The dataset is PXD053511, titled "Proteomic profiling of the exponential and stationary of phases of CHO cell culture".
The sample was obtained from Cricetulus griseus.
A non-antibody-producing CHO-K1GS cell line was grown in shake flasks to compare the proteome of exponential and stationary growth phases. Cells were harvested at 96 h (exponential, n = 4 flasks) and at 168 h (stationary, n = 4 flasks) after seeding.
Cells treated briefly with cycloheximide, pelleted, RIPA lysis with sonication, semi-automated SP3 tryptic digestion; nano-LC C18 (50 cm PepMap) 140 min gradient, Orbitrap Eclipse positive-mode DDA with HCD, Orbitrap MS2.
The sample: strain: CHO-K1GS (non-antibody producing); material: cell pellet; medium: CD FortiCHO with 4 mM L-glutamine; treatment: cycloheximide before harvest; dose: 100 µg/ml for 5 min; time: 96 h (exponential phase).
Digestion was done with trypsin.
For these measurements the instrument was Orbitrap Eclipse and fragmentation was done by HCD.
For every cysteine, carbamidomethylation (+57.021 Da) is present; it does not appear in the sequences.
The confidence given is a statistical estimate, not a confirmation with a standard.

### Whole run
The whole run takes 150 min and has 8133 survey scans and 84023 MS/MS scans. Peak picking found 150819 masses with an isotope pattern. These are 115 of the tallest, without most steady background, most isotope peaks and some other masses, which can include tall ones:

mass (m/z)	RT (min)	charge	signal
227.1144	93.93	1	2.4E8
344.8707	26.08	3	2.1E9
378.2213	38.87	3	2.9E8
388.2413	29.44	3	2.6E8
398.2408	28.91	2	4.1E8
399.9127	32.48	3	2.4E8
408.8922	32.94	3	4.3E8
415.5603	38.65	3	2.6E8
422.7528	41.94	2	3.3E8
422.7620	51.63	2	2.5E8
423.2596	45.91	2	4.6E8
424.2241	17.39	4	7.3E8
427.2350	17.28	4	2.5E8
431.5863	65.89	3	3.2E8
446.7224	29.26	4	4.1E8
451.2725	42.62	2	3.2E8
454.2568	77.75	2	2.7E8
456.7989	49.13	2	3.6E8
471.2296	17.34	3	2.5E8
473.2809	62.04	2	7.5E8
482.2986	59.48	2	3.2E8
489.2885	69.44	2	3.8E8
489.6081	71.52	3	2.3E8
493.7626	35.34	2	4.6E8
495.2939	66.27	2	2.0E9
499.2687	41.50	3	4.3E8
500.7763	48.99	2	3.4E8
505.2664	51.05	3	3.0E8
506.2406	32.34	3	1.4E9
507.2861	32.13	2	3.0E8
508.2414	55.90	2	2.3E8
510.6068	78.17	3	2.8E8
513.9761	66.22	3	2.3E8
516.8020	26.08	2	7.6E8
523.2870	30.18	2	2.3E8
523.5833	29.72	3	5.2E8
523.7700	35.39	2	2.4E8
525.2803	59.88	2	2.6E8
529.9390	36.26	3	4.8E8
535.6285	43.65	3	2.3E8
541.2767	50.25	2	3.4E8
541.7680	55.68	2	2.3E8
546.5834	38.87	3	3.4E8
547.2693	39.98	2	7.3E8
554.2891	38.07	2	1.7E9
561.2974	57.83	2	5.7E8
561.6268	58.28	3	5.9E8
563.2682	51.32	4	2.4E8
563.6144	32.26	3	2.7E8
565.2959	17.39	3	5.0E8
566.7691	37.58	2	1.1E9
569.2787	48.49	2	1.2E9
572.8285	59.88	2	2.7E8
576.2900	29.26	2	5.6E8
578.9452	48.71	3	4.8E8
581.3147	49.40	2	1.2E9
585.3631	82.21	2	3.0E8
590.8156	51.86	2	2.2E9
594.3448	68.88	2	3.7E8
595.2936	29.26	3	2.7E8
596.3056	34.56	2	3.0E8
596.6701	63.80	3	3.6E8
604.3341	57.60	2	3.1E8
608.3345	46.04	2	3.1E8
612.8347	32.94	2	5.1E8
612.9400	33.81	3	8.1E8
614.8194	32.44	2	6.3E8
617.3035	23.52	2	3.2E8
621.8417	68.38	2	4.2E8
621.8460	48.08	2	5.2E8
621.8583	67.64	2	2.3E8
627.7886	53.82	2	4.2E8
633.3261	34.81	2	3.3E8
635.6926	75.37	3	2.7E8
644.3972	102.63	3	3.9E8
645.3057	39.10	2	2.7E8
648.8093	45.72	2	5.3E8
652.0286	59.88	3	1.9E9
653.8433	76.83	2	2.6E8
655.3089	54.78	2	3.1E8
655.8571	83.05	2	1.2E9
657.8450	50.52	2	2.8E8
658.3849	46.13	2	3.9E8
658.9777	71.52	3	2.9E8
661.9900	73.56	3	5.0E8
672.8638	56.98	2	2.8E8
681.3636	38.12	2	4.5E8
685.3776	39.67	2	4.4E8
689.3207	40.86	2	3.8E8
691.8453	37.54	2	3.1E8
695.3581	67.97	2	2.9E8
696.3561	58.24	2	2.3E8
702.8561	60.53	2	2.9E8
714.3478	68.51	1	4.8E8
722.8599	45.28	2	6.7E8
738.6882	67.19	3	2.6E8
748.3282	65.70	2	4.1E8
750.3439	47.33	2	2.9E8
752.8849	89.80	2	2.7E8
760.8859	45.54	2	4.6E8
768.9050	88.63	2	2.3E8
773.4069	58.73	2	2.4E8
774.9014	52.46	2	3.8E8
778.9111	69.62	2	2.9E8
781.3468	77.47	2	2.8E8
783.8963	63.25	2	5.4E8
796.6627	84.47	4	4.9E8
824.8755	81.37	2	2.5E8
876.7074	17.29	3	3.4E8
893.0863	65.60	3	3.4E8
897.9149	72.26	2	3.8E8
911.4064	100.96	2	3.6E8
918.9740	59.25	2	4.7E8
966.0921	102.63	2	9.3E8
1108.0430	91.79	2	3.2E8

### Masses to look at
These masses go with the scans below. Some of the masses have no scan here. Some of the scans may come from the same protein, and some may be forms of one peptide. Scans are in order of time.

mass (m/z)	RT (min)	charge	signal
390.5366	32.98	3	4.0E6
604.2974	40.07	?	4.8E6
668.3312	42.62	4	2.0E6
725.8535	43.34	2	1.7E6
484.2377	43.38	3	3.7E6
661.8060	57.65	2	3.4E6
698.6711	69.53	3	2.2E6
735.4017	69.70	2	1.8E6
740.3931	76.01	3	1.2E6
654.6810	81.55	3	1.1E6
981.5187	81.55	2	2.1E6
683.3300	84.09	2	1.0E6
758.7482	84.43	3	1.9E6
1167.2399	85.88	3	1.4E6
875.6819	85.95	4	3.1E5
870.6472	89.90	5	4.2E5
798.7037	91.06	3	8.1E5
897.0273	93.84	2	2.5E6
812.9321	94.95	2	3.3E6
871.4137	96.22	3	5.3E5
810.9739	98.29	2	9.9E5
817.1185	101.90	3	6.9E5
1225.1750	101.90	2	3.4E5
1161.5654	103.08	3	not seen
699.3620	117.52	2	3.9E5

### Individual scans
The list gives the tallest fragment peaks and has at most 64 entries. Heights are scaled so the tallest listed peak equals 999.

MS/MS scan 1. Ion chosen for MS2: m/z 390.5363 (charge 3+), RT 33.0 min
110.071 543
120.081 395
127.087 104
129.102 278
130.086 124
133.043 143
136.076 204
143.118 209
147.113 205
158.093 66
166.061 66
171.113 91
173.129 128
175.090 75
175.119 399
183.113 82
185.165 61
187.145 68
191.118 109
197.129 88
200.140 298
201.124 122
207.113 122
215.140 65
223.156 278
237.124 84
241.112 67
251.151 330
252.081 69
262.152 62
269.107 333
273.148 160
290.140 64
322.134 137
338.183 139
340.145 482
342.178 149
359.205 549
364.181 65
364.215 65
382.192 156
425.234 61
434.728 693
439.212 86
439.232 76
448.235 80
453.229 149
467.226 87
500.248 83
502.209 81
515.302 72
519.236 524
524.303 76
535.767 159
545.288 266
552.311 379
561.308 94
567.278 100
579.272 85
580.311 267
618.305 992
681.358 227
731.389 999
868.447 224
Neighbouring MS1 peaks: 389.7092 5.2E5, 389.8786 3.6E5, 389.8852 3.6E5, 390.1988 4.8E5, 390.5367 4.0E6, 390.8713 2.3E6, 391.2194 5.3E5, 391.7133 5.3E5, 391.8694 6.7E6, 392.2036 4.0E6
Putative IDs:
- VAMHLVCPSR	confident, 99%
Protein: Beta-1,4-glucuronyltransferase 1 (B4gat1, G3I2H6)
Labelled peaks: {"110.071": "imm H", "133.043": "imm C(cam)", "143.118": "a2", "158.093": "y1-NH3", "171.113": "b2", "175.119": "y1", "223.156": "HL-CO internal", "241.112": "MH-CO internal", "251.151": "HL internal", "262.152": "y2", "269.107": "MH internal", "340.145": "AMH internal", "342.178": "y3-NH3", "359.205": "y3", "382.192": "MHL internal", "434.728": "y7++", "439.212": "b4", "453.229": "AMHL internal", "500.248": "y8++", "502.209": "y4-NH3", "519.236": "y4", "535.767": "y9++", "618.305": "y5", "731.389": "y6", "868.447": "y7"}

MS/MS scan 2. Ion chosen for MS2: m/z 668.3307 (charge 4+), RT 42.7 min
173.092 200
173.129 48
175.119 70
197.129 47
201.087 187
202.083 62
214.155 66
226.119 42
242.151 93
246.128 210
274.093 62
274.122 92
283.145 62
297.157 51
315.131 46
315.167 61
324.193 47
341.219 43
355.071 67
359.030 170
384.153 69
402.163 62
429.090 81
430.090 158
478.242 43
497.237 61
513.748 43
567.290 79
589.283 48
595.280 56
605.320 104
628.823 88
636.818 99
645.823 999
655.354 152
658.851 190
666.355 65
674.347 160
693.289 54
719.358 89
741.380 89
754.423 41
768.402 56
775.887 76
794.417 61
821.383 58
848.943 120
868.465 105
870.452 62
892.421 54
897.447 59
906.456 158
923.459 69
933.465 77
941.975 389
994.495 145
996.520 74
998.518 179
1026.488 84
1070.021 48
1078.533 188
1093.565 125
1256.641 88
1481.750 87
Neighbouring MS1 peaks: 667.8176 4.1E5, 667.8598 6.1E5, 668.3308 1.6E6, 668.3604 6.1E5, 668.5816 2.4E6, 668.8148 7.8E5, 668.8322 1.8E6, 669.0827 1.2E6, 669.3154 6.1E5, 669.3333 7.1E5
Putative IDs:
- AENSICIADSKPQPYQNVTNHVGK	confident, 99%
Protein: Wings apart-like protein homolog (Wapl, A0A8C2QMA5)
Labelled peaks: {"173.092": "a2", "201.087": "b2", "297.157": "NSI-H2O internal", "315.131": "b3", "315.167": "NSI internal", "384.153": "b4-H2O", "402.163": "b4", "497.237": "b5-H2O", "595.280": "b11++", "628.823": "y11++", "655.354": "y6", "719.358": "y19+++", "741.380": "y13++", "754.423": "y7", "848.943": "y15++", "868.465": "y8", "897.447": "y16-H2O++", "906.456": "y16++", "933.465": "y17-NH3++", "941.975": "y17++", "996.520": "y9", "998.518": "y18++", "1070.021": "y19-NH3++", "1078.533": "y19++", "1256.641": "y11", "1481.750": "y13"}
Likely co-fragmented peptide: QLVAEQVTYQR/2 at m/z 667.86, with y1 175.119, b2 242.151, b3 341.219, y4 567.290, y5 666.355, y6 794.417, y7 923.459, y8 994.495, y9 1093.565

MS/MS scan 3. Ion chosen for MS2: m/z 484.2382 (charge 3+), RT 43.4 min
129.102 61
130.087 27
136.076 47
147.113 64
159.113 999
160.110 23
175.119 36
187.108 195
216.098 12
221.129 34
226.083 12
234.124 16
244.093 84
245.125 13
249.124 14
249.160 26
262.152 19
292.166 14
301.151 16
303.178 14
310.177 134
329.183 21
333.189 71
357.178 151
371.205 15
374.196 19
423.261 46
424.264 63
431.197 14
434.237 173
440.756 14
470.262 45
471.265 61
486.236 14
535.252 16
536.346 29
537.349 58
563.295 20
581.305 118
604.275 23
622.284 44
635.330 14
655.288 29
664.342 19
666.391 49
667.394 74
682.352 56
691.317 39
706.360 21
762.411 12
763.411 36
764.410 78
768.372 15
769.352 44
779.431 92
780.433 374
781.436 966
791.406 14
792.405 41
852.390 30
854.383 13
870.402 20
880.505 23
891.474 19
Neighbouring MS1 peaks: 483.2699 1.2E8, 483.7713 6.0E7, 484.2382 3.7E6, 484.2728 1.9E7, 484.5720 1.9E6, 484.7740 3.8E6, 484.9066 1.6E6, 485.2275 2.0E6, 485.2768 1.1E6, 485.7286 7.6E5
Putative IDs:
- KQYDSFTFTASR	confident, 98%
Protein: Transmembrane emp24 domain-containing protein 7 (Tmed7, A0A8C2M113)
Labelled peaks: {"136.076": "imm Y", "175.119": "y1", "245.125": "y2-NH3", "262.152": "y2", "333.189": "y3", "434.237": "y4", "535.252": "b4", "563.295": "y5-H2O", "581.305": "y5", "604.275": "b5-H2O", "622.284": "b5", "664.342": "y6-H2O", "682.352": "y6", "769.352": "b6", "852.390": "b7-H2O", "870.402": "b7"}
Likely co-fragmented peptide: SVNELIYK/2 at m/z 483.27, with y1 147.113, b2 187.108, b3 301.151, y2 310.177, y3 423.261, y4 536.346, y6 779.431

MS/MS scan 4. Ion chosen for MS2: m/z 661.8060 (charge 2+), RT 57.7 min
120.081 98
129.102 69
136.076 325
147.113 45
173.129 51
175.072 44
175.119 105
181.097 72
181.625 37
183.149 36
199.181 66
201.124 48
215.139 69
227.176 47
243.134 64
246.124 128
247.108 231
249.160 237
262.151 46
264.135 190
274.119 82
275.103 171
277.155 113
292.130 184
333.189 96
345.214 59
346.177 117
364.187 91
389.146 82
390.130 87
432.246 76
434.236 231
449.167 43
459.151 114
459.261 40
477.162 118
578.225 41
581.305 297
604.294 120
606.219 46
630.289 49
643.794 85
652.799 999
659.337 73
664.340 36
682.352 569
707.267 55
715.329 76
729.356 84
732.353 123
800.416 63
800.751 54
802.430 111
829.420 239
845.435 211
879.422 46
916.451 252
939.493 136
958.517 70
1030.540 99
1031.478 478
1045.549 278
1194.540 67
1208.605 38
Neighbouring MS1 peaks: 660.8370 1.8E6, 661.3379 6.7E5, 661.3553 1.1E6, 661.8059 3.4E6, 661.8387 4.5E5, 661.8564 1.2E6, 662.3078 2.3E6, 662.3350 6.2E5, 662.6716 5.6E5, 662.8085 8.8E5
Against scan 3, the neutral mass is about 128.10 Da lighter. The peaks in common include scan 3's y1, y2, y3, y4, y5 and y6.
Putative IDs:
- QYDSFTFTASR	confident, 99%
Protein: Transmembrane emp24 domain-containing protein 7 (Tmed7, A0A8C2M113)
Labelled peaks: {"120.081": "imm F", "136.076": "imm Y", "175.119": "y1", "262.151": "y2", "264.135": "a2", "274.119": "b2-H2O", "275.103": "b2-NH3", "292.130": "b2", "333.189": "y3", "389.146": "b3-H2O", "390.130": "b3-NH3", "434.236": "y4", "477.162": "b4-NH3", "581.305": "y5", "652.799": "parent-H2O++", "664.340": "y6-H2O", "682.352": "y6", "829.420": "y7", "916.451": "y8", "1031.478": "y9", "1194.540": "y10"}

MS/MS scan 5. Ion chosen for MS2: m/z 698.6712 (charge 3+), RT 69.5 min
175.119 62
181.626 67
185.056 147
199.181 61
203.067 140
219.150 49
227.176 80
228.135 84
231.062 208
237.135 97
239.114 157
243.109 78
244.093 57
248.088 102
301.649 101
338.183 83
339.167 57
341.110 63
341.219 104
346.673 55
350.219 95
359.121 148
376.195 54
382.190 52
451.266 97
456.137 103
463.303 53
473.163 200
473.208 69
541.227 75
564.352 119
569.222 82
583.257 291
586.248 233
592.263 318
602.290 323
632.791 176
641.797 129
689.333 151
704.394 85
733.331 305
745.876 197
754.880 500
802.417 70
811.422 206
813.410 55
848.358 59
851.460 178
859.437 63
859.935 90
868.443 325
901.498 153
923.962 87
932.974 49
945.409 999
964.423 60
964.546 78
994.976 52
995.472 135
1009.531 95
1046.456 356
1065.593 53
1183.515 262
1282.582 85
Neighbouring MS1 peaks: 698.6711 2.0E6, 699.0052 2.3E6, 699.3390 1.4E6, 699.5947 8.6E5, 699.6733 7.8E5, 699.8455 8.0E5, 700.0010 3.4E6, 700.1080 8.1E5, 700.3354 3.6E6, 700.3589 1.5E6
Putative IDs:
- DDQNLLLVHTPDMPENSR	confident, 99%
Protein: GTPase Era, mitochondrial (Eral1, A0A8C2MAT4)
Labelled peaks: {"175.119": "y1", "199.181": "LL-CO internal", "203.067": "a2", "227.176": "LL internal", "228.135": "NL internal", "231.062": "b2", "237.135": "VH internal", "239.114": "HT internal", "243.109": "QN internal", "244.093": "DQ internal", "301.649": "y5++", "338.183": "VHT internal", "341.110": "b3-H2O", "341.219": "NLL internal", "350.219": "LVH internal", "359.121": "b3", "376.195": "y3", "451.266": "LVHT internal", "456.137": "b4-NH3", "463.303": "LLVH internal", "473.163": "b4", "473.208": "y8++", "569.222": "b5-NH3", "583.257": "y10-H2O++", "586.248": "b5", "592.263": "y10++", "602.290": "y5", "632.791": "y11-H2O++", "641.797": "y11++", "689.333": "y12-H2O++", "733.331": "y6", "745.876": "y13-H2O++", "754.880": "y13++", "802.417": "y14-H2O++", "811.422": "y14++", "848.358": "y7", "859.437": "y15-H2O++", "859.935": "y15-NH3++", "868.443": "y15++", "923.962": "y16-NH3++", "945.409": "y8", "1046.456": "y9", "1183.515": "y10", "1282.582": "y11"}

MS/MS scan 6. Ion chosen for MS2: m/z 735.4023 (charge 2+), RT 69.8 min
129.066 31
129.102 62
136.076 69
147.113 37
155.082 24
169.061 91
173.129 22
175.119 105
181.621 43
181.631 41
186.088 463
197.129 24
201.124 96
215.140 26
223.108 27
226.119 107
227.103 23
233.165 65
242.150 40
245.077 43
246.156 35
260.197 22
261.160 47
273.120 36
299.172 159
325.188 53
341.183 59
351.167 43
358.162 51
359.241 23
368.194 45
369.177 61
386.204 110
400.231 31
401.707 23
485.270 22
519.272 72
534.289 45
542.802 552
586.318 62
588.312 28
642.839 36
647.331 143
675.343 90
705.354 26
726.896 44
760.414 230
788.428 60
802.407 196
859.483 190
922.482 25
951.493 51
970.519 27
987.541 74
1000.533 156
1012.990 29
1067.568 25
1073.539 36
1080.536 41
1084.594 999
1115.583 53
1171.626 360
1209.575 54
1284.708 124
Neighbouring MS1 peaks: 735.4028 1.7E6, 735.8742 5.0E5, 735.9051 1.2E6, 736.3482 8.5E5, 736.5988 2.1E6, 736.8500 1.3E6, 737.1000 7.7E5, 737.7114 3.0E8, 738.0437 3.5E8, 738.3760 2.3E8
Putative IDs:
- GQLSPQVLQCLAR	confident, 99%
Protein: GTPase Era, mitochondrial (Eral1, A0A8C2MAT4)
Labelled peaks: {"169.061": "b2-NH3", "173.129": "LS-CO internal", "175.119": "y1", "186.088": "b2", "201.124": "LS internal", "226.119": "PQ internal", "242.150": "QL internal", "246.156": "y2", "299.172": "b3", "325.188": "PQV internal", "359.241": "y3", "368.194": "b4-H2O", "369.177": "b4-NH3", "386.204": "b4", "519.272": "y4", "534.289": "y9-NH3++", "542.802": "y9++", "586.318": "y10++", "647.331": "y5", "760.414": "y6", "859.483": "y7", "970.519": "y8-NH3", "987.541": "y8", "1067.568": "y9-NH3", "1084.594": "y9", "1171.626": "y10", "1284.708": "y11"}

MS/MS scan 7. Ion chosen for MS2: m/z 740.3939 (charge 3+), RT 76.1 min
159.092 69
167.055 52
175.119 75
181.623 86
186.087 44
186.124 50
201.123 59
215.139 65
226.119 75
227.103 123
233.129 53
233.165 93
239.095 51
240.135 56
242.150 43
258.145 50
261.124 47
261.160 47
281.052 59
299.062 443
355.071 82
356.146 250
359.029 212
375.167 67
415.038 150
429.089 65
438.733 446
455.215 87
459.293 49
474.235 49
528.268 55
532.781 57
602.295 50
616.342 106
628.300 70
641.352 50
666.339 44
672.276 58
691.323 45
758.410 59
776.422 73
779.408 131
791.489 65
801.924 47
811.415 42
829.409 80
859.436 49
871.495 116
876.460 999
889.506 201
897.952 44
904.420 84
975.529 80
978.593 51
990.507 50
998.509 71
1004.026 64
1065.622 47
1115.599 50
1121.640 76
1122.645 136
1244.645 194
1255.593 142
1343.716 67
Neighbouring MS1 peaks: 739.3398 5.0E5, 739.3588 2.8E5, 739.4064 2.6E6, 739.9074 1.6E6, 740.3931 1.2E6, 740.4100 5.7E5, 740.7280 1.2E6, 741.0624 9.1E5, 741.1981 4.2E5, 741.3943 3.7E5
Putative IDs:
- EKLLEYLPEEVPYNVQQK	confident, 99%
Protein: GTPase Era, mitochondrial (Eral1, A0A8C2MAT4)
Labelled peaks: {"227.103": "PE internal", "233.129": "PY-CO internal", "240.135": "b2-H2O", "258.145": "b2", "261.124": "PY internal", "356.146": "PEE internal", "375.167": "PYN internal", "438.733": "y7++", "455.215": "PEEV internal", "474.235": "VPYN internal", "602.295": "PYNVQ internal", "616.342": "y5", "758.410": "b6-H2O", "776.422": "b6", "779.408": "y6", "859.436": "b14++", "871.495": "b7-H2O", "876.460": "y7", "889.506": "b7", "975.529": "y8", "1115.599": "b9", "1244.645": "b10", "1343.716": "b11"}

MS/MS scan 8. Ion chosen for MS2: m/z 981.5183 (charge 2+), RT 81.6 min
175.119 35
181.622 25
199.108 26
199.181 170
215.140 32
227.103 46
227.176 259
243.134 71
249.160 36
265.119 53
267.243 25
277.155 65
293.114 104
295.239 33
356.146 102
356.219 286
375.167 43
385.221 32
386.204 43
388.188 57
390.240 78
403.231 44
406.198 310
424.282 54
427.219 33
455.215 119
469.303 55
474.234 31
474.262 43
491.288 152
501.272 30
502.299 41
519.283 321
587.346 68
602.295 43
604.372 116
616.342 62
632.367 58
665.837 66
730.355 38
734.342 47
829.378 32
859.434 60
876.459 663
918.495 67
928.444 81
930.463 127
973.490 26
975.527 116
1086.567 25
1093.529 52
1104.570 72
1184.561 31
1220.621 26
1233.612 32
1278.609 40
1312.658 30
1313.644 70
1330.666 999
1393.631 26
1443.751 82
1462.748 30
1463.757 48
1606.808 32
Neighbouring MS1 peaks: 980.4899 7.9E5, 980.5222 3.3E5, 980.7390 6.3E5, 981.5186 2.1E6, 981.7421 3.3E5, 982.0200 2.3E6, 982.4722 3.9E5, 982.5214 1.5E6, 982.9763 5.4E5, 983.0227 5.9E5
Compared with scan 7, this peptide measures about 257.14 Da lighter. The peaks in common include scan 7's y5, y7 and y8. Shifted by that mass: scan 7's b6 to 519.283 (b4 here), b7 to 632.367 (b5 here), b11 to 1086.567 (b9 here).
Putative IDs:
- LLEYLPEEVPYNVQQK	confident, 99%
Protein: GTPase Era, mitochondrial (Eral1, A0A8C2MAT4)
Labelled peaks: {"199.108": "PE-CO internal", "199.181": "a2", "215.140": "LE-CO internal", "227.103": "PE internal", "227.176": "b2", "243.134": "LE internal", "249.160": "YL-CO internal", "265.119": "EY-CO internal", "277.155": "YL internal", "293.114": "EY internal", "356.146": "PEE internal", "356.219": "b3", "375.167": "PYN internal", "385.221": "y3-H2O", "386.204": "y3-NH3", "388.188": "LEY-H2O internal", "403.231": "y3", "406.198": "LEY internal", "455.215": "PEEV internal", "474.234": "VPYN internal", "491.288": "a4", "501.272": "b4-H2O", "502.299": "y4", "519.283": "b4", "602.295": "PYNVQ internal", "604.372": "a5", "616.342": "y5", "632.367": "b5", "665.837": "y11++", "730.355": "PYNVQQ internal", "859.434": "y7-NH3", "876.459": "y7", "975.527": "y8", "1086.567": "b9", "1104.570": "y9", "1233.612": "y10", "1312.658": "y11-H2O", "1313.644": "y11-NH3", "1330.666": "y11", "1443.751": "y12", "1606.808": "y13"}

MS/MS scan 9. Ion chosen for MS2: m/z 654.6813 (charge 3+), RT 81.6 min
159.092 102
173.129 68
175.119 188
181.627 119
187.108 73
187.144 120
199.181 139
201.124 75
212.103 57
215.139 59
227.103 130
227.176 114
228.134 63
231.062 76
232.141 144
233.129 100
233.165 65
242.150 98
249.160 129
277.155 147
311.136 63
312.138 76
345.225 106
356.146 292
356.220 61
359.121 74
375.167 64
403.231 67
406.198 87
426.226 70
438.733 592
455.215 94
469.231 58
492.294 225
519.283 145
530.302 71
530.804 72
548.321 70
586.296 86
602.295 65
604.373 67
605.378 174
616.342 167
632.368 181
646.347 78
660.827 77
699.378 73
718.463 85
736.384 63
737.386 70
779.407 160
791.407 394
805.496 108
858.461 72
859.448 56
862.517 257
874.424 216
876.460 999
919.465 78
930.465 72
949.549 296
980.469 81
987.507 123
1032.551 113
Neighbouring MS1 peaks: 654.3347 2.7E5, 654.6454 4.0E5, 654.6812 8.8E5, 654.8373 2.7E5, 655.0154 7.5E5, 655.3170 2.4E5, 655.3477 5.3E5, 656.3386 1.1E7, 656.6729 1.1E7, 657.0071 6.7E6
Same neutral mass as scan 8, in a different charge state and at about the same time. Shared peaks include scan 8's b2, b3, b4, b5, y3, y5 and y7.
Putative IDs:
- LLEYLPEEVPYNVQQK	confident, 99%
Protein: GTPase Era, mitochondrial (Eral1, A0A8C2MAT4)
Labelled peaks: {"199.181": "a2", "227.176": "b2", "356.146": "PEE internal", "356.220": "b3", "375.167": "PYN internal", "403.231": "y3", "406.198": "LEY internal", "438.733": "y7++", "455.215": "PEEV internal", "469.231": "LPEE internal", "519.283": "b4", "602.295": "PYNVQ internal", "604.373": "a5", "616.342": "y5", "632.368": "b5", "779.407": "y6", "858.461": "b7", "876.460": "y7", "987.507": "b8"}

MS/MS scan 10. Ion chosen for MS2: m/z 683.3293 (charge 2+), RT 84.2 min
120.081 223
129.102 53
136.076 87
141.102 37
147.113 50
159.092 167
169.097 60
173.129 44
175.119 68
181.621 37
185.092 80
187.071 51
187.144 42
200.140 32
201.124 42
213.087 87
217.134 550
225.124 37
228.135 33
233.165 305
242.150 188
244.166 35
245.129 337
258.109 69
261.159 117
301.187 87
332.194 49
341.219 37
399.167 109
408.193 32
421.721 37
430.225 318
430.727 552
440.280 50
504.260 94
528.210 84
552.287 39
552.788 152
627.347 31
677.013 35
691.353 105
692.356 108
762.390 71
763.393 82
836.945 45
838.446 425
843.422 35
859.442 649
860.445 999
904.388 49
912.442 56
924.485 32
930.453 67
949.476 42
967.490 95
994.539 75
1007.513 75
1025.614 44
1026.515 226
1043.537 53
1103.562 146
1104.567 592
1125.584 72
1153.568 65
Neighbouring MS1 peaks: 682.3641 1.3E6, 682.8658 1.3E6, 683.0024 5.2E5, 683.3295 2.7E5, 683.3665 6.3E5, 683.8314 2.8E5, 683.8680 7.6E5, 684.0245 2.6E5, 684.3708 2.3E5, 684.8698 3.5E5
Putative IDs:
- DPWEPFYVAGGK	confident, 99%
Protein: Beta-1,4-glucuronyltransferase 1 (B4gat1, G3I2H6)
Labelled peaks: {"120.081": "imm F", "129.102": "y1-H2O", "136.076": "imm Y", "147.113": "y1", "159.092": "imm W", "185.092": "a2", "213.087": "b2", "261.159": "y3", "332.194": "y4", "399.167": "b3", "528.210": "b4", "838.446": "y8", "949.476": "y9-H2O", "967.490": "y9", "1153.568": "y10"}
Likely co-fragmented peptide: FIPFPASATWAR/2 at m/z 682.36, with y1 175.119, y6 691.353, y7 762.390, y8 859.442, y10 1103.562

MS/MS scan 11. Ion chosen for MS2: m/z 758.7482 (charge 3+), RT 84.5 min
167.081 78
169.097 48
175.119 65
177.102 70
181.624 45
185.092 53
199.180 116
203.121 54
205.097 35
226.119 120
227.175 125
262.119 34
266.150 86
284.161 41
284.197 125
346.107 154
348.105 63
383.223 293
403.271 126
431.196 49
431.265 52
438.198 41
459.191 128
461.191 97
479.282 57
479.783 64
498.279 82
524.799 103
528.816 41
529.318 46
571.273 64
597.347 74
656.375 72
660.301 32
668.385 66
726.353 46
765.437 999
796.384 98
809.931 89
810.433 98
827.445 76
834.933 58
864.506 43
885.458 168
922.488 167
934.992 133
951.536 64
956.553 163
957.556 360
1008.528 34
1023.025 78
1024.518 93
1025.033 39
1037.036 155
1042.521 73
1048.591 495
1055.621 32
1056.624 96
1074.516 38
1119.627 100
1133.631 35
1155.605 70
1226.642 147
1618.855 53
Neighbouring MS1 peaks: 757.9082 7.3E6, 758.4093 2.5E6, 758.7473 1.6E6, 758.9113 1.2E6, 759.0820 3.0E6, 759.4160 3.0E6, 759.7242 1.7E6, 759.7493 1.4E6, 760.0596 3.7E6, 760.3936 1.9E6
Putative IDs:
- ILGFPQPDSSLAPSVPAVSVHR	confident, 99%
Protein: GTPase Era, mitochondrial (Eral1, A0A8C2MAT4)
Labelled peaks: {"167.081": "PS-H2O internal", "169.097": "AP internal", "175.119": "y1", "177.102": "GF-CO internal", "185.092": "PS internal", "199.180": "a2", "205.097": "GF internal", "226.119": "PQ internal", "227.175": "b2", "266.150": "PSV-H2O internal", "284.161": "PSV internal", "284.197": "b3", "383.223": "y7++", "403.271": "a4", "431.265": "b4", "438.198": "PQPD internal", "498.279": "y4", "524.799": "y10++", "571.273": "PDSSLA internal", "597.347": "y5", "656.375": "b6", "668.385": "y6", "765.437": "y7", "809.931": "y16++", "810.433": "y16++ iso1", "864.506": "y8", "922.488": "y18++", "951.536": "y9", "1042.521": "b10", "1048.591": "y10", "1119.627": "y11", "1155.605": "b11", "1226.642": "b12", "1618.855": "y16"}

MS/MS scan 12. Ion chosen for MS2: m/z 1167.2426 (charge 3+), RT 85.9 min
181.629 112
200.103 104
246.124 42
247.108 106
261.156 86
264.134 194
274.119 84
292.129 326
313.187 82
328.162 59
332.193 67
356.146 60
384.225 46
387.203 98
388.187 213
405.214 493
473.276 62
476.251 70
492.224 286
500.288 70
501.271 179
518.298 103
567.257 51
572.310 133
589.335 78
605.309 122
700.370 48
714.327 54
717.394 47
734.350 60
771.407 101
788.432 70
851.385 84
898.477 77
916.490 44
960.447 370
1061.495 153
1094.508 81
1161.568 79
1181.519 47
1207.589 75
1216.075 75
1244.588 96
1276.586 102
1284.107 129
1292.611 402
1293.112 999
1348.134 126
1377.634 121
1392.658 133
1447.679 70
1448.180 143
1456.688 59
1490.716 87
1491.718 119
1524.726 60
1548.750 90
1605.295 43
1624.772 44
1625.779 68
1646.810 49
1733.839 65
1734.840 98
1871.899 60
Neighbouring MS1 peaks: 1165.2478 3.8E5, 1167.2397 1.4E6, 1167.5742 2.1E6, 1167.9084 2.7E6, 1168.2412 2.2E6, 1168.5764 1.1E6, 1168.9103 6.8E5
Putative IDs:
- QYLLAQAQPGPWEFHSGVLTSQTPEEICANK	confident, 99%
Protein: GTPase Era, mitochondrial (Eral1, A0A8C2MAT4)
Labelled peaks: {"200.103": "AQ internal", "261.156": "y2", "264.134": "a2", "274.119": "b2-H2O", "292.129": "b2", "313.187": "LAQ internal", "328.162": "QAQ internal", "332.193": "y3", "356.146": "PEE internal", "384.225": "LAQA internal", "387.203": "b3-H2O", "388.187": "b3-NH3", "405.214": "b3", "492.224": "y4", "500.288": "b4-H2O", "501.271": "b4-NH3", "518.298": "b4", "567.257": "PGPWE internal", "572.310": "b5-NH3", "589.335": "b5", "605.309": "y5", "700.370": "b6-NH3", "714.327": "PGPWEF internal", "717.394": "b6", "734.350": "y6", "771.407": "b7-NH3", "788.432": "b7", "898.477": "b8-H2O", "916.490": "b8", "960.447": "y8", "1061.495": "y9", "1161.568": "parent-NH3+++", "1276.586": "y11", "1284.107": "y23-NH3++", "1292.611": "y23++", "1293.112": "y23++ iso1", "1348.134": "y24-NH3++", "1377.634": "y12", "1447.679": "y26-NH3++", "1448.180": "y26-NH3++ iso1", "1490.716": "y13", "1491.718": "y27++", "1646.810": "y15", "1733.839": "y16", "1734.840": "y16 iso1"}

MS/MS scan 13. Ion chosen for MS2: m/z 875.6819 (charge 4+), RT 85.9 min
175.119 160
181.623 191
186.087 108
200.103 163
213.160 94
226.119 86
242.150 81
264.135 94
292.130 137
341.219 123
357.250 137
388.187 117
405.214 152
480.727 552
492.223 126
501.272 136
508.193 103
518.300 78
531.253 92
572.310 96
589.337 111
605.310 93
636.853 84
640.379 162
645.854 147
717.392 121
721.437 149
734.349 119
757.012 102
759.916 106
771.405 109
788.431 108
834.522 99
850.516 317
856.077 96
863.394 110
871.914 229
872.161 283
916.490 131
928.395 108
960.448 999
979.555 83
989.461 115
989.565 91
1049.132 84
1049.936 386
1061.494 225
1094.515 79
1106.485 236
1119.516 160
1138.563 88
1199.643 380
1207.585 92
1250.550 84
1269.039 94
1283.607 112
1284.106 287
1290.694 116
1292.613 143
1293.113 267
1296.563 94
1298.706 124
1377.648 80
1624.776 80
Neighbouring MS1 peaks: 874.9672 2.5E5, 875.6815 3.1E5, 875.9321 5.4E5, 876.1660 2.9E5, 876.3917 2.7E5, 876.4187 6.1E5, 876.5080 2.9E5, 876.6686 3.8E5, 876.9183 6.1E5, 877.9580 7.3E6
The same neutral mass as scan 12, in a different charge state and at about the same time. Recurring here: that scan's b7, b8, y4, y5, y6, y8, y9 and y23++.
Putative IDs:
- QYLLAQAQPGPWEFHSGVLTSQTPEEICANK	probable, 90%
Protein: GTPase Era, mitochondrial (Eral1, A0A8C2MAT4)
Labelled peaks: {"186.087": "AN internal", "200.103": "AQ internal", "226.119": "QP internal", "264.135": "a2", "292.130": "b2", "388.187": "b3-NH3", "405.214": "b3", "480.727": "y8++", "492.223": "y4", "501.272": "b4-NH3", "518.300": "b4", "531.253": "y9++", "572.310": "b5-NH3", "589.337": "b5", "605.310": "y5", "717.392": "b6", "734.349": "y6", "771.405": "b7-NH3", "788.431": "b7", "863.394": "y7", "916.490": "b8", "960.448": "y8", "1061.494": "y9", "1283.607": "y23-H2O++", "1284.106": "y23-NH3++", "1292.613": "y23++", "1293.113": "y23++ iso1"}
Likely co-fragmented peptide: VLIQVGYEPLPPTIGR/2 at m/z 876.51, with y1 175.119, b2 213.160, y6 640.379, y8 850.516, y9 979.555, y11 1199.643, y12 1298.706

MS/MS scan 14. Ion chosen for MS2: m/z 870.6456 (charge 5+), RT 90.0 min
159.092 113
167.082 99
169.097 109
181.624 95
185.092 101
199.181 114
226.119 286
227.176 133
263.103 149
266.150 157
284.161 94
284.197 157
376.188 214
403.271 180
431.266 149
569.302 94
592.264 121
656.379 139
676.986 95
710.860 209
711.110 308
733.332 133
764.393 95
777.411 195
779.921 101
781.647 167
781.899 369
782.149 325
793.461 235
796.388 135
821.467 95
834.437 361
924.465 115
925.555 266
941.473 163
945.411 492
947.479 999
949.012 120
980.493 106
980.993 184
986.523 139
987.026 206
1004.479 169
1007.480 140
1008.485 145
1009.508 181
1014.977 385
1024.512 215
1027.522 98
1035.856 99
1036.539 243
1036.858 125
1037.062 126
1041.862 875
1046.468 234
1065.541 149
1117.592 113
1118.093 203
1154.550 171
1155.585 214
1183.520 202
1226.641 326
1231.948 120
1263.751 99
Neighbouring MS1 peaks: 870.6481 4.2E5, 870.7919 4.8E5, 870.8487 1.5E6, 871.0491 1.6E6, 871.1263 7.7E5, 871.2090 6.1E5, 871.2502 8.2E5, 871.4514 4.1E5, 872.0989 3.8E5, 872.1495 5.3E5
Relative to scan 11, the neutral mass is about 2074.97 Da heavier. Recurring here: that scan's b2, b3, b4, b6 and b12.
Putative IDs:
- ILGFPQPDSSLAPSVPAVSVHRDDQNLLLVHTPDMPENSR	probable, 90%
Protein: GTPase Era, mitochondrial (Eral1, A0A8C2MAT4)
Labelled peaks: {"167.082": "PS-H2O internal", "169.097": "AP internal", "185.092": "PS internal", "199.181": "a2", "226.119": "PQ internal", "227.176": "b2", "266.150": "PSV-H2O internal", "284.161": "PSV internal", "284.197": "b3", "403.271": "a4", "431.266": "b4", "592.264": "y10++", "656.379": "b6", "733.332": "y6", "796.388": "y20+++", "945.411": "y8", "947.479": "y25+++", "980.493": "y26+++", "1009.508": "y27+++", "1024.512": "b10-H2O", "1041.862": "y28+++", "1046.468": "y9", "1065.541": "y29+++", "1183.520": "y10", "1226.641": "b12", "1231.948": "y34+++"}

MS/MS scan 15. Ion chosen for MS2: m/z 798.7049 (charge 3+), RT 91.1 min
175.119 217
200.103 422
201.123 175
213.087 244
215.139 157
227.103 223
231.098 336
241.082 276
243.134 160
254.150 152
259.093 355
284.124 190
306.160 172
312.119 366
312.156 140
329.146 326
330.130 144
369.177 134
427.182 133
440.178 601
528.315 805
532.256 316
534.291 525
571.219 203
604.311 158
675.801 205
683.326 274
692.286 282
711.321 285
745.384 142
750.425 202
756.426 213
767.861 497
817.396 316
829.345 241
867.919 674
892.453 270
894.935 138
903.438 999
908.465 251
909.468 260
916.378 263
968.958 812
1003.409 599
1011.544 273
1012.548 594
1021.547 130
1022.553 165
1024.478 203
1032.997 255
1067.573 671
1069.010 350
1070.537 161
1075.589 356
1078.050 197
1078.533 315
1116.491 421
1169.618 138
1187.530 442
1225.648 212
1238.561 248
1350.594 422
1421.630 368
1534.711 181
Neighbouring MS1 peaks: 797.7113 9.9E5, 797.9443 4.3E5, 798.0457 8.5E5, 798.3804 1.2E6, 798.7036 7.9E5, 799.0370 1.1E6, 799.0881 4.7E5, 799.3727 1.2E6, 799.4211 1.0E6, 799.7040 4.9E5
Putative IDs:
- EEAQMATVLAYALSSHCPEMR	confident, 99%
Protein: Beta-1,4-glucuronyltransferase 1 (B4gat1, G3I2H6)
Labelled peaks: {"175.119": "y1", "200.103": "AQ internal", "201.123": "TV internal", "227.103": "PE internal", "231.098": "a2", "241.082": "b2-H2O", "259.093": "b2", "306.160": "y2", "312.119": "b3-H2O", "329.146": "EAQ internal", "330.130": "b3", "440.178": "b4-H2O", "532.256": "y4", "571.219": "b5-H2O", "675.801": "y11++", "692.286": "y5", "711.321": "y12++", "767.861": "y13++", "817.396": "y14++", "829.345": "y6", "867.919": "y15++", "903.438": "y16++", "916.378": "y7", "968.958": "y17++", "1003.409": "y8", "1024.478": "y18-NH3++", "1032.997": "y18++", "1116.491": "y9", "1187.530": "y10", "1350.594": "y11", "1421.630": "y12", "1534.711": "y13"}
Likely co-fragmented peptide: IEGSITGPSVEVGTPDVDIPGLGGK/3 at m/z 798.75, with b2 243.134, y6 528.315, y8 756.426, y11 1067.573, b11 1070.537, y13 1225.648

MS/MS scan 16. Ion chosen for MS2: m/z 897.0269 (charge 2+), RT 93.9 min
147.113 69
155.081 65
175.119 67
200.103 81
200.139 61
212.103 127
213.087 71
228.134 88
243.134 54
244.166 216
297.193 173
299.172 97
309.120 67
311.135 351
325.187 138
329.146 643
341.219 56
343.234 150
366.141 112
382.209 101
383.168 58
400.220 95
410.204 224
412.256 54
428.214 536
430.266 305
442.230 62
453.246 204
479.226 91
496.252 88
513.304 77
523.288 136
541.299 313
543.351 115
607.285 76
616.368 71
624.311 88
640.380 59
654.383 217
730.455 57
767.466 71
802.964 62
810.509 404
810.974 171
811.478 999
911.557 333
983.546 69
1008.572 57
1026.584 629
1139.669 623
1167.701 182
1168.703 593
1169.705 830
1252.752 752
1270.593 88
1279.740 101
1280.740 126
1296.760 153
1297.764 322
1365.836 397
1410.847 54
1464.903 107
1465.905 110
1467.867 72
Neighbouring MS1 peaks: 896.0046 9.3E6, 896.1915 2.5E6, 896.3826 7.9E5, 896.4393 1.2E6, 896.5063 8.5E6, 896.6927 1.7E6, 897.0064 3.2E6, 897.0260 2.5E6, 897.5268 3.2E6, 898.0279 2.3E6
Putative IDs:
- EAQVILLDTPGIISPVK	confident, 99%
Protein: GTPase Era, mitochondrial (Eral1, A0A8C2MAT4)
Labelled peaks: {"147.113": "y1", "155.081": "PG internal", "200.103": "AQ internal", "200.139": "QV-CO internal", "228.134": "QV internal", "299.172": "AQV internal", "311.135": "b3-H2O", "329.146": "b3", "341.219": "QVI internal", "343.234": "y3", "400.220": "a4", "410.204": "b4-H2O", "412.256": "y4-H2O", "428.214": "b4", "430.266": "y4", "513.304": "a5", "523.288": "b5-H2O", "541.299": "b5", "543.351": "y5", "654.383": "b6", "767.466": "b7", "810.509": "y8", "911.557": "y9", "983.546": "b9", "1008.572": "y10-H2O", "1026.584": "y10", "1139.669": "y11", "1252.752": "y12", "1365.836": "y13", "1464.903": "y14", "1465.905": "y14 iso1"}
Likely co-fragmented peptide: GNPGGIQPDLLISLTAPK/2 at m/z 896.01, with y2 244.166, b5 383.168, b6 496.252, y6 616.368, b7 624.311, y11 1167.701

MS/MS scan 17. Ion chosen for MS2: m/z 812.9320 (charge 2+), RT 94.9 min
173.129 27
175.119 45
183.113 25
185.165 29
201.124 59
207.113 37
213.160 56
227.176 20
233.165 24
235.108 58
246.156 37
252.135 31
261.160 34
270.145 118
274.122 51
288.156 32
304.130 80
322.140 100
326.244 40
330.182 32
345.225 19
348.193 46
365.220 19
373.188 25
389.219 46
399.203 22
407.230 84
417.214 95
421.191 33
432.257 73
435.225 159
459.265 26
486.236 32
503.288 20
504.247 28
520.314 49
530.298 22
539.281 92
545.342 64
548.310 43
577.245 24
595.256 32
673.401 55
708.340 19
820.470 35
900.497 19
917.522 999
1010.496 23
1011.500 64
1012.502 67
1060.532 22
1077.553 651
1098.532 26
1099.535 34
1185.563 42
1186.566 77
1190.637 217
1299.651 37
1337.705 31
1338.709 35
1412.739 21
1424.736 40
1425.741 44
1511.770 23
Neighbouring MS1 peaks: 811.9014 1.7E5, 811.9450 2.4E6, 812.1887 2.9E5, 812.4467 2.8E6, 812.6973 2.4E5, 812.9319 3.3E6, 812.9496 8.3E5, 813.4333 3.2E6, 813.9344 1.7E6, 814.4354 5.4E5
Putative IDs:
- ISSFLCPFQLSVAR	confident, 99%
Protein: Large ribosomal subunit protein uL30 (Rpl7l1, G3HR61)
Labelled peaks: {"173.129": "a2", "175.119": "y1", "183.113": "b2-H2O", "201.124": "b2", "207.113": "SF-CO internal", "233.165": "FL-CO internal", "235.108": "SF internal", "246.156": "y2", "261.160": "FL internal", "270.145": "b3-H2O", "274.122": "LC internal", "288.156": "b3", "304.130": "SSF-H2O internal", "322.140": "SSF internal", "330.182": "SFL-H2O internal", "345.225": "y3", "348.193": "SFL internal", "373.188": "PFQ internal", "389.219": "FQL internal", "407.230": "a4", "417.214": "b4-H2O", "421.191": "FLC internal", "432.257": "y4", "435.225": "b4", "459.265": "y8++", "520.314": "a5", "530.298": "b5-H2O", "539.281": "y9++", "545.342": "y5", "548.310": "b5", "673.401": "y6", "708.340": "b6", "820.470": "y7", "900.497": "y8-NH3", "917.522": "y8", "1060.532": "y9-NH3", "1077.553": "y9", "1190.637": "y10", "1337.705": "y11", "1338.709": "y11 iso1", "1424.736": "y12", "1425.741": "y12 iso1", "1511.770": "y13"}

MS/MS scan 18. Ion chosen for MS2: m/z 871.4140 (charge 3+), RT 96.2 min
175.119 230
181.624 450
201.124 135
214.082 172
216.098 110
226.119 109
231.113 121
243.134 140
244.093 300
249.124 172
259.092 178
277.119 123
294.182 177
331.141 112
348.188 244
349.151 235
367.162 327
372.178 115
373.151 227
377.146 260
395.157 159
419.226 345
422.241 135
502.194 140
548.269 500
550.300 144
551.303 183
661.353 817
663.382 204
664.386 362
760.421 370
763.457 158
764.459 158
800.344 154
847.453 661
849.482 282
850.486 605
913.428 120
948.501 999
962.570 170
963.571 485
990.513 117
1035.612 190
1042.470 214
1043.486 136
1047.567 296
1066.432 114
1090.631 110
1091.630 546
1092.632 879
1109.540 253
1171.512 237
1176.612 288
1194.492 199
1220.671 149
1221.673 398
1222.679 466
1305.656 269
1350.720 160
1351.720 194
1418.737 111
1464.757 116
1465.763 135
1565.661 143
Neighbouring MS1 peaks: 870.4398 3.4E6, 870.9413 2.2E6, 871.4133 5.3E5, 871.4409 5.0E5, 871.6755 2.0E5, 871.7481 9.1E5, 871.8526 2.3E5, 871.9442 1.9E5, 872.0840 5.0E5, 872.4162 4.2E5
Putative IDs:
- GSSYPESSEAAQLEEVTSVLEANSK	confident, 99%
Protein: Wings apart-like protein homolog (Wapl, A0A8C2QMA5)
Labelled peaks: {"214.082": "b3-H2O", "348.188": "y3", "367.162": "a4", "372.178": "LEE internal", "377.146": "b4-H2O", "395.157": "b4", "419.226": "y4", "548.269": "y5", "661.353": "y6", "760.421": "y7", "847.453": "y8", "948.501": "y9", "1047.567": "y10", "1066.432": "b11", "1109.540": "y21++", "1176.612": "y11", "1194.492": "b12", "1305.656": "y12", "1418.737": "y13", "1565.661": "b15"}
Likely co-fragmented peptide: EFNEEGALSVLQQFK/2 at m/z 869.94, with b2 277.119, y2 294.182, y3 422.241, y4 550.300, y5 663.382, y7 849.482, y8 962.570, y10 1090.631

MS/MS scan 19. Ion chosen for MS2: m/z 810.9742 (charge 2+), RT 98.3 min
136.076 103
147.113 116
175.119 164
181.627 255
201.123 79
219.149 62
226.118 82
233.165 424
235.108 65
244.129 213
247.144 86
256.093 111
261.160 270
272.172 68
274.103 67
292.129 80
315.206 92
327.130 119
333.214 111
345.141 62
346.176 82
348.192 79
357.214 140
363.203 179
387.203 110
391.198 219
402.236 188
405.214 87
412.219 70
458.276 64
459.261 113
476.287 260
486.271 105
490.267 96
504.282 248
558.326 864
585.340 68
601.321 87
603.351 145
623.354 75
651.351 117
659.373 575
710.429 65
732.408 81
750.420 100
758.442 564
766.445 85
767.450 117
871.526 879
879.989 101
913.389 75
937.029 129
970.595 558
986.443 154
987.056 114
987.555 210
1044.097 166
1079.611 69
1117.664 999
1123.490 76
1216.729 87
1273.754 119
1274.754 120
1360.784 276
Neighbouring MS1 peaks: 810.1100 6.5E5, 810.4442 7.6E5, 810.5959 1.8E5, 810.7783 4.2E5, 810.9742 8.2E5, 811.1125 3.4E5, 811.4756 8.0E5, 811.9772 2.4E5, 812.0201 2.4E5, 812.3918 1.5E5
Putative IDs:
- LFSGVFVLVTPQSVK	confident, 99%
Protein: Large ribosomal subunit protein uL30 (Rpl7l1, G3HR61)
Labelled peaks: {"147.113": "y1", "201.123": "VT internal", "219.149": "VF-CO internal", "226.118": "PQ internal", "233.165": "a2", "235.108": "FS internal", "244.129": "SGV internal", "247.144": "VF internal", "261.160": "b2", "292.129": "FSG internal", "315.206": "y3-H2O", "333.214": "y3", "348.192": "b3", "387.203": "b4-H2O", "391.198": "FSGV internal", "405.214": "b4", "412.219": "PQSV internal", "476.287": "a5", "486.271": "b5-H2O", "504.282": "b5", "558.326": "y5", "623.354": "a6", "651.351": "b6", "659.373": "y6", "732.408": "b7-H2O", "750.420": "b7", "758.442": "y7", "871.526": "y8", "970.595": "y9", "1117.664": "y10", "1216.729": "y11", "1273.754": "y12", "1274.754": "y12 iso1", "1360.784": "y13"}

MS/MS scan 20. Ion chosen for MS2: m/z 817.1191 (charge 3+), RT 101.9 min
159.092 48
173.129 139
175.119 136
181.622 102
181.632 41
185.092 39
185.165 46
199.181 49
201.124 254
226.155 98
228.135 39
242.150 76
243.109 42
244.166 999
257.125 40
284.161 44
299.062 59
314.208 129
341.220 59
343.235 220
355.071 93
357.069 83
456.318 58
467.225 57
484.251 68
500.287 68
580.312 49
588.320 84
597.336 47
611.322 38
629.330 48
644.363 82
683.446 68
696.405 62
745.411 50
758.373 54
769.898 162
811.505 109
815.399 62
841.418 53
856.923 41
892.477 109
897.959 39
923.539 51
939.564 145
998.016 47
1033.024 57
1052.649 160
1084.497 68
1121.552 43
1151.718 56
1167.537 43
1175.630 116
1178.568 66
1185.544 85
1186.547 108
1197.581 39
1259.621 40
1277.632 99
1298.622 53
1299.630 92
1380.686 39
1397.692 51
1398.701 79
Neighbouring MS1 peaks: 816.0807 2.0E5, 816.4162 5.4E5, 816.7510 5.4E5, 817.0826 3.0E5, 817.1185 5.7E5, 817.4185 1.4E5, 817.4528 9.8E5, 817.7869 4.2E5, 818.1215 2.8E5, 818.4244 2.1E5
Putative IDs:
- TVIWEEGPSGELVIQQNLLVPK	confident, 99%
Protein: GTPase Era, mitochondrial (Eral1, A0A8C2MAT4)
Labelled peaks: {"159.092": "imm W", "173.129": "a2", "185.092": "PS internal", "201.124": "b2", "226.155": "y2-H2O", "228.135": "NL internal", "242.150": "IQ internal", "243.109": "QN internal", "244.166": "y2", "257.125": "QQ internal", "314.208": "b3", "341.220": "VIQ internal", "343.235": "y3", "456.318": "y4", "484.251": "IQQN internal", "500.287": "b4", "611.322": "b5-H2O", "629.330": "b5", "683.446": "y6", "758.373": "b6", "811.505": "y7", "815.399": "b7", "939.564": "y8", "1052.649": "y9", "1151.718": "y10", "1167.537": "b11-H2O", "1185.544": "b11", "1186.547": "b11 iso1", "1298.622": "b12", "1397.692": "b13", "1398.701": "b13 iso1"}

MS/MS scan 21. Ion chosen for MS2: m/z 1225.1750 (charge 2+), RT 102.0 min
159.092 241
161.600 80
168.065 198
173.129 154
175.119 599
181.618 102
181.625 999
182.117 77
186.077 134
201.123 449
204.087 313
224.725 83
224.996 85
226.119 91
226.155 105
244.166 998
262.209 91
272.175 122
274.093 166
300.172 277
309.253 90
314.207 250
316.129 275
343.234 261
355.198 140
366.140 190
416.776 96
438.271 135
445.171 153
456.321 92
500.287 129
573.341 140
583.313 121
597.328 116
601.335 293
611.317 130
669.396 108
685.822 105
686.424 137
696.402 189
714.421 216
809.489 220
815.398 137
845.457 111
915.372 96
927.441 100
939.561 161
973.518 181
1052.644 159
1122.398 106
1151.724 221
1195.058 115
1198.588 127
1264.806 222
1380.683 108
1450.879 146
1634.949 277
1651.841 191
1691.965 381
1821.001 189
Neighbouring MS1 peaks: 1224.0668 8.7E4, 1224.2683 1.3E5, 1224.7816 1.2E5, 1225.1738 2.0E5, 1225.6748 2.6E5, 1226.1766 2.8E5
Same neutral mass as scan 20, in a different charge state and at about the same time. Recurring here: scan 20's b4, b7, y2, y3, y4, y8, y9 and y10.
Putative IDs:
- TVIWEEGPSGELVIQQNLLVPK	confident, 99%
Protein: GTPase Era, mitochondrial (Eral1, A0A8C2MAT4)
Labelled peaks: {"159.092": "imm W", "173.129": "a2", "201.123": "b2", "226.155": "y2-H2O", "244.166": "y2", "314.207": "b3", "343.234": "y3", "445.171": "WEE internal", "456.321": "y4", "500.287": "b4", "583.313": "PSGELV internal", "611.317": "b5-H2O", "815.398": "b7", "939.561": "y8", "1052.644": "y9", "1151.724": "y10", "1264.806": "y11", "1450.879": "y13", "1634.949": "y15", "1691.965": "y16", "1821.001": "y17"}

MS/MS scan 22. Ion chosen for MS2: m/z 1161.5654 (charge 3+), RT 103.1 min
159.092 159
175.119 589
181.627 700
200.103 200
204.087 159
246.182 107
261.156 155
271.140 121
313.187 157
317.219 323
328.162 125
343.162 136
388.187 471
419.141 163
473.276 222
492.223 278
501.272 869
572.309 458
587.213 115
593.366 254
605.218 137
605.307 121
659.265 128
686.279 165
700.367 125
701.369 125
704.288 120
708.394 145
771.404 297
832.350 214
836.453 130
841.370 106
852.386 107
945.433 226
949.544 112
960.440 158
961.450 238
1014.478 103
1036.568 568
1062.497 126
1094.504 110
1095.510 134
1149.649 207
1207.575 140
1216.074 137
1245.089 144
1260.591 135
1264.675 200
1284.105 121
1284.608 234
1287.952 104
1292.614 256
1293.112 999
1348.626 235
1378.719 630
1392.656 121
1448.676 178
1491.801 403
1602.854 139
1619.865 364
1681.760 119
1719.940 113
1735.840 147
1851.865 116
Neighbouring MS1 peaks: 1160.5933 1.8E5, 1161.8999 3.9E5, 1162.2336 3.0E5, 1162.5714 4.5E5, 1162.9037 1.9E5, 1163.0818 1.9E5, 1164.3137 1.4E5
Against scan 13, the neutral mass is about 17.02 Da lighter. Recurring here: that scan's y4, y5, y8 and y23++. Shifted by that mass: scan 13's b3 to 388.187, b4 to 501.272, b5 to 572.309, b6 to 700.367, b7 to 771.404.
Putative IDs:
- (-17.03)-QYLLAQAQPGPWEFHSGVLTSQTPEEICANK	probable, 90%
Protein: GTPase Era, mitochondrial (Eral1, A0A8C2MAT4)
Labelled peaks: {"159.092": "imm W", "261.156": "y2", "271.140": "AQA internal", "313.187": "LAQ internal", "328.162": "QAQ internal", "388.187": "b3", "473.276": "a4", "492.223": "y4", "501.272": "b4", "572.309": "b5", "605.307": "y5", "700.367": "b6", "771.404": "b7", "960.440": "y8", "1284.105": "y23-NH3++", "1284.608": "y23-NH3++ iso1", "1292.614": "y23++", "1448.676": "b13-NH3"}

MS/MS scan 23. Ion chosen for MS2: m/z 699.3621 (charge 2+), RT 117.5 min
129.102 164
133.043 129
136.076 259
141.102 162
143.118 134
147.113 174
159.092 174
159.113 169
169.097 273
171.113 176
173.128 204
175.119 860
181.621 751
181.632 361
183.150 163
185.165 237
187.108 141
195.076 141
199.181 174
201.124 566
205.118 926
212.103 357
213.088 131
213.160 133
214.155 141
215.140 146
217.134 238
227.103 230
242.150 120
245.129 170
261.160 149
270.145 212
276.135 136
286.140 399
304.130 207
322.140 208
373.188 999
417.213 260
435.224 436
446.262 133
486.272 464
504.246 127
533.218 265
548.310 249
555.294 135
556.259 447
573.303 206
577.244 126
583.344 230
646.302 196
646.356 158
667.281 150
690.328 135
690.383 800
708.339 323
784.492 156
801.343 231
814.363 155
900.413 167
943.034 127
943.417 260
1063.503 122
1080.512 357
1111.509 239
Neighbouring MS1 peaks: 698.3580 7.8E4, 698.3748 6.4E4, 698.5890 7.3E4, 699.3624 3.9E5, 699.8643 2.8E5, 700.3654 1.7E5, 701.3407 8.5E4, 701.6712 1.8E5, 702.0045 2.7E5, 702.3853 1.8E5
Against scan 17, the neutral mass is about 227.14 Da lighter. Shared peaks include scan 17's b2, b4, b5 and b6. Shifted by that mass: that scan's y4 to 205.118 (y2 here), y6 to 446.262 (y4 here), y8 to 690.383 (y6 here).
Putative IDs:
- ISSFLCPFQLSV	confident, 99%
Protein: Large ribosomal subunit protein uL30 (Rpl7l1, G3HR61)
Labelled peaks: {"133.043": "imm C(cam)", "173.128": "a2", "187.108": "y2-H2O", "201.124": "b2", "205.118": "y2", "270.145": "b3-H2O", "304.130": "SSF-H2O internal", "322.140": "SSF internal", "373.188": "PFQ internal", "417.213": "b4-H2O", "435.224": "b4", "446.262": "y4", "486.272": "PFQL internal", "533.218": "CPFQ internal", "548.310": "b5", "573.303": "PFQLS internal", "690.328": "b6-H2O", "690.383": "y6", "708.339": "b6", "1063.503": "b9-NH3", "1080.512": "b9"}

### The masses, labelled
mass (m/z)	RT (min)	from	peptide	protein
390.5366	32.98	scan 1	VAMHLVCPSR	B4gat1
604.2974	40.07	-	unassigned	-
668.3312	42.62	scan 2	AENSICIADSKPQPYQNVTNHVGK	Wapl
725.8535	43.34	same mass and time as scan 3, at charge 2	KQYDSFTFTASR	Tmed7
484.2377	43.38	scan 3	KQYDSFTFTASR	Tmed7
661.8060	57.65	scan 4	QYDSFTFTASR	Tmed7
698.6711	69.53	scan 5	DDQNLLLVHTPDMPENSR	Eral1
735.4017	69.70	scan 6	GQLSPQVLQCLAR	Eral1
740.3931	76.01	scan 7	EKLLEYLPEEVPYNVQQK	Eral1
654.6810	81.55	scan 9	LLEYLPEEVPYNVQQK	Eral1
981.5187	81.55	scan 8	LLEYLPEEVPYNVQQK	Eral1
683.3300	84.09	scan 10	DPWEPFYVAGGK	B4gat1
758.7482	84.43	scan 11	ILGFPQPDSSLAPSVPAVSVHR	Eral1
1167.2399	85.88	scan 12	QYLLAQAQPGPWEFHSGVLTSQTPEEICANK	Eral1
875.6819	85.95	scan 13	QYLLAQAQPGPWEFHSGVLTSQTPEEICANK	Eral1
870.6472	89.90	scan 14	ILGFPQPDSSLAPSVPAVSVHRDDQNLLLVHTPDMPENSR	Eral1
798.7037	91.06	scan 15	EEAQMATVLAYALSSHCPEMR	B4gat1
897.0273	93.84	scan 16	EAQVILLDTPGIISPVK	Eral1
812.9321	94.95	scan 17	ISSFLCPFQLSVAR	Rpl7l1
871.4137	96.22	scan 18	GSSYPESSEAAQLEEVTSVLEANSK	Wapl
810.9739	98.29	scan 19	LFSGVFVLVTPQSVK	Rpl7l1
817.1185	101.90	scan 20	TVIWEEGPSGELVIQQNLLVPK	Eral1
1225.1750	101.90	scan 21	TVIWEEGPSGELVIQQNLLVPK	Eral1
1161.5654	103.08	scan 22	(-17.03)-QYLLAQAQPGPWEFHSGVLTSQTPEEICANK	Eral1
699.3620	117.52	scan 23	ISSFLCPFQLSV	Rpl7l1

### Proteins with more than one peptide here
- Scans 1, 10 and 15: 3 peptides of Beta-1,4-glucuronyltransferase 1 (B4gat1, G3I2H6). These scans cover residues 130-150, 153-162 and 323-334 of its 415 residues.
- Scans 2 and 18: 2 peptides of Wings apart-like protein homolog (Wapl, A0A8C2QMA5). These scans cover residues 94-118 and 907-930 of its 1195 residues.
- Scans 3 and 4: 2 peptides of Transmembrane emp24 domain-containing protein 7 (Tmed7, A0A8C2M113). These scans cover residues 92-103 of its 225 residues.
- Scans 5, 6, 7, 8, 9, 11, 12, 13, 14, 16, 20, 21 and 22: 9 peptides of GTPase Era, mitochondrial (Eral1, A0A8C2MAT4). These scans cover residues 74-113, 161-177, 214-226, 322-352 and 355-394 of its 438 residues.
- Scans 17, 19 and 23: 3 peptides of Large ribosomal subunit protein uL30 (Rpl7l1, G3HR61). These scans cover residues 115-129 and 202-215 of its 246 residues.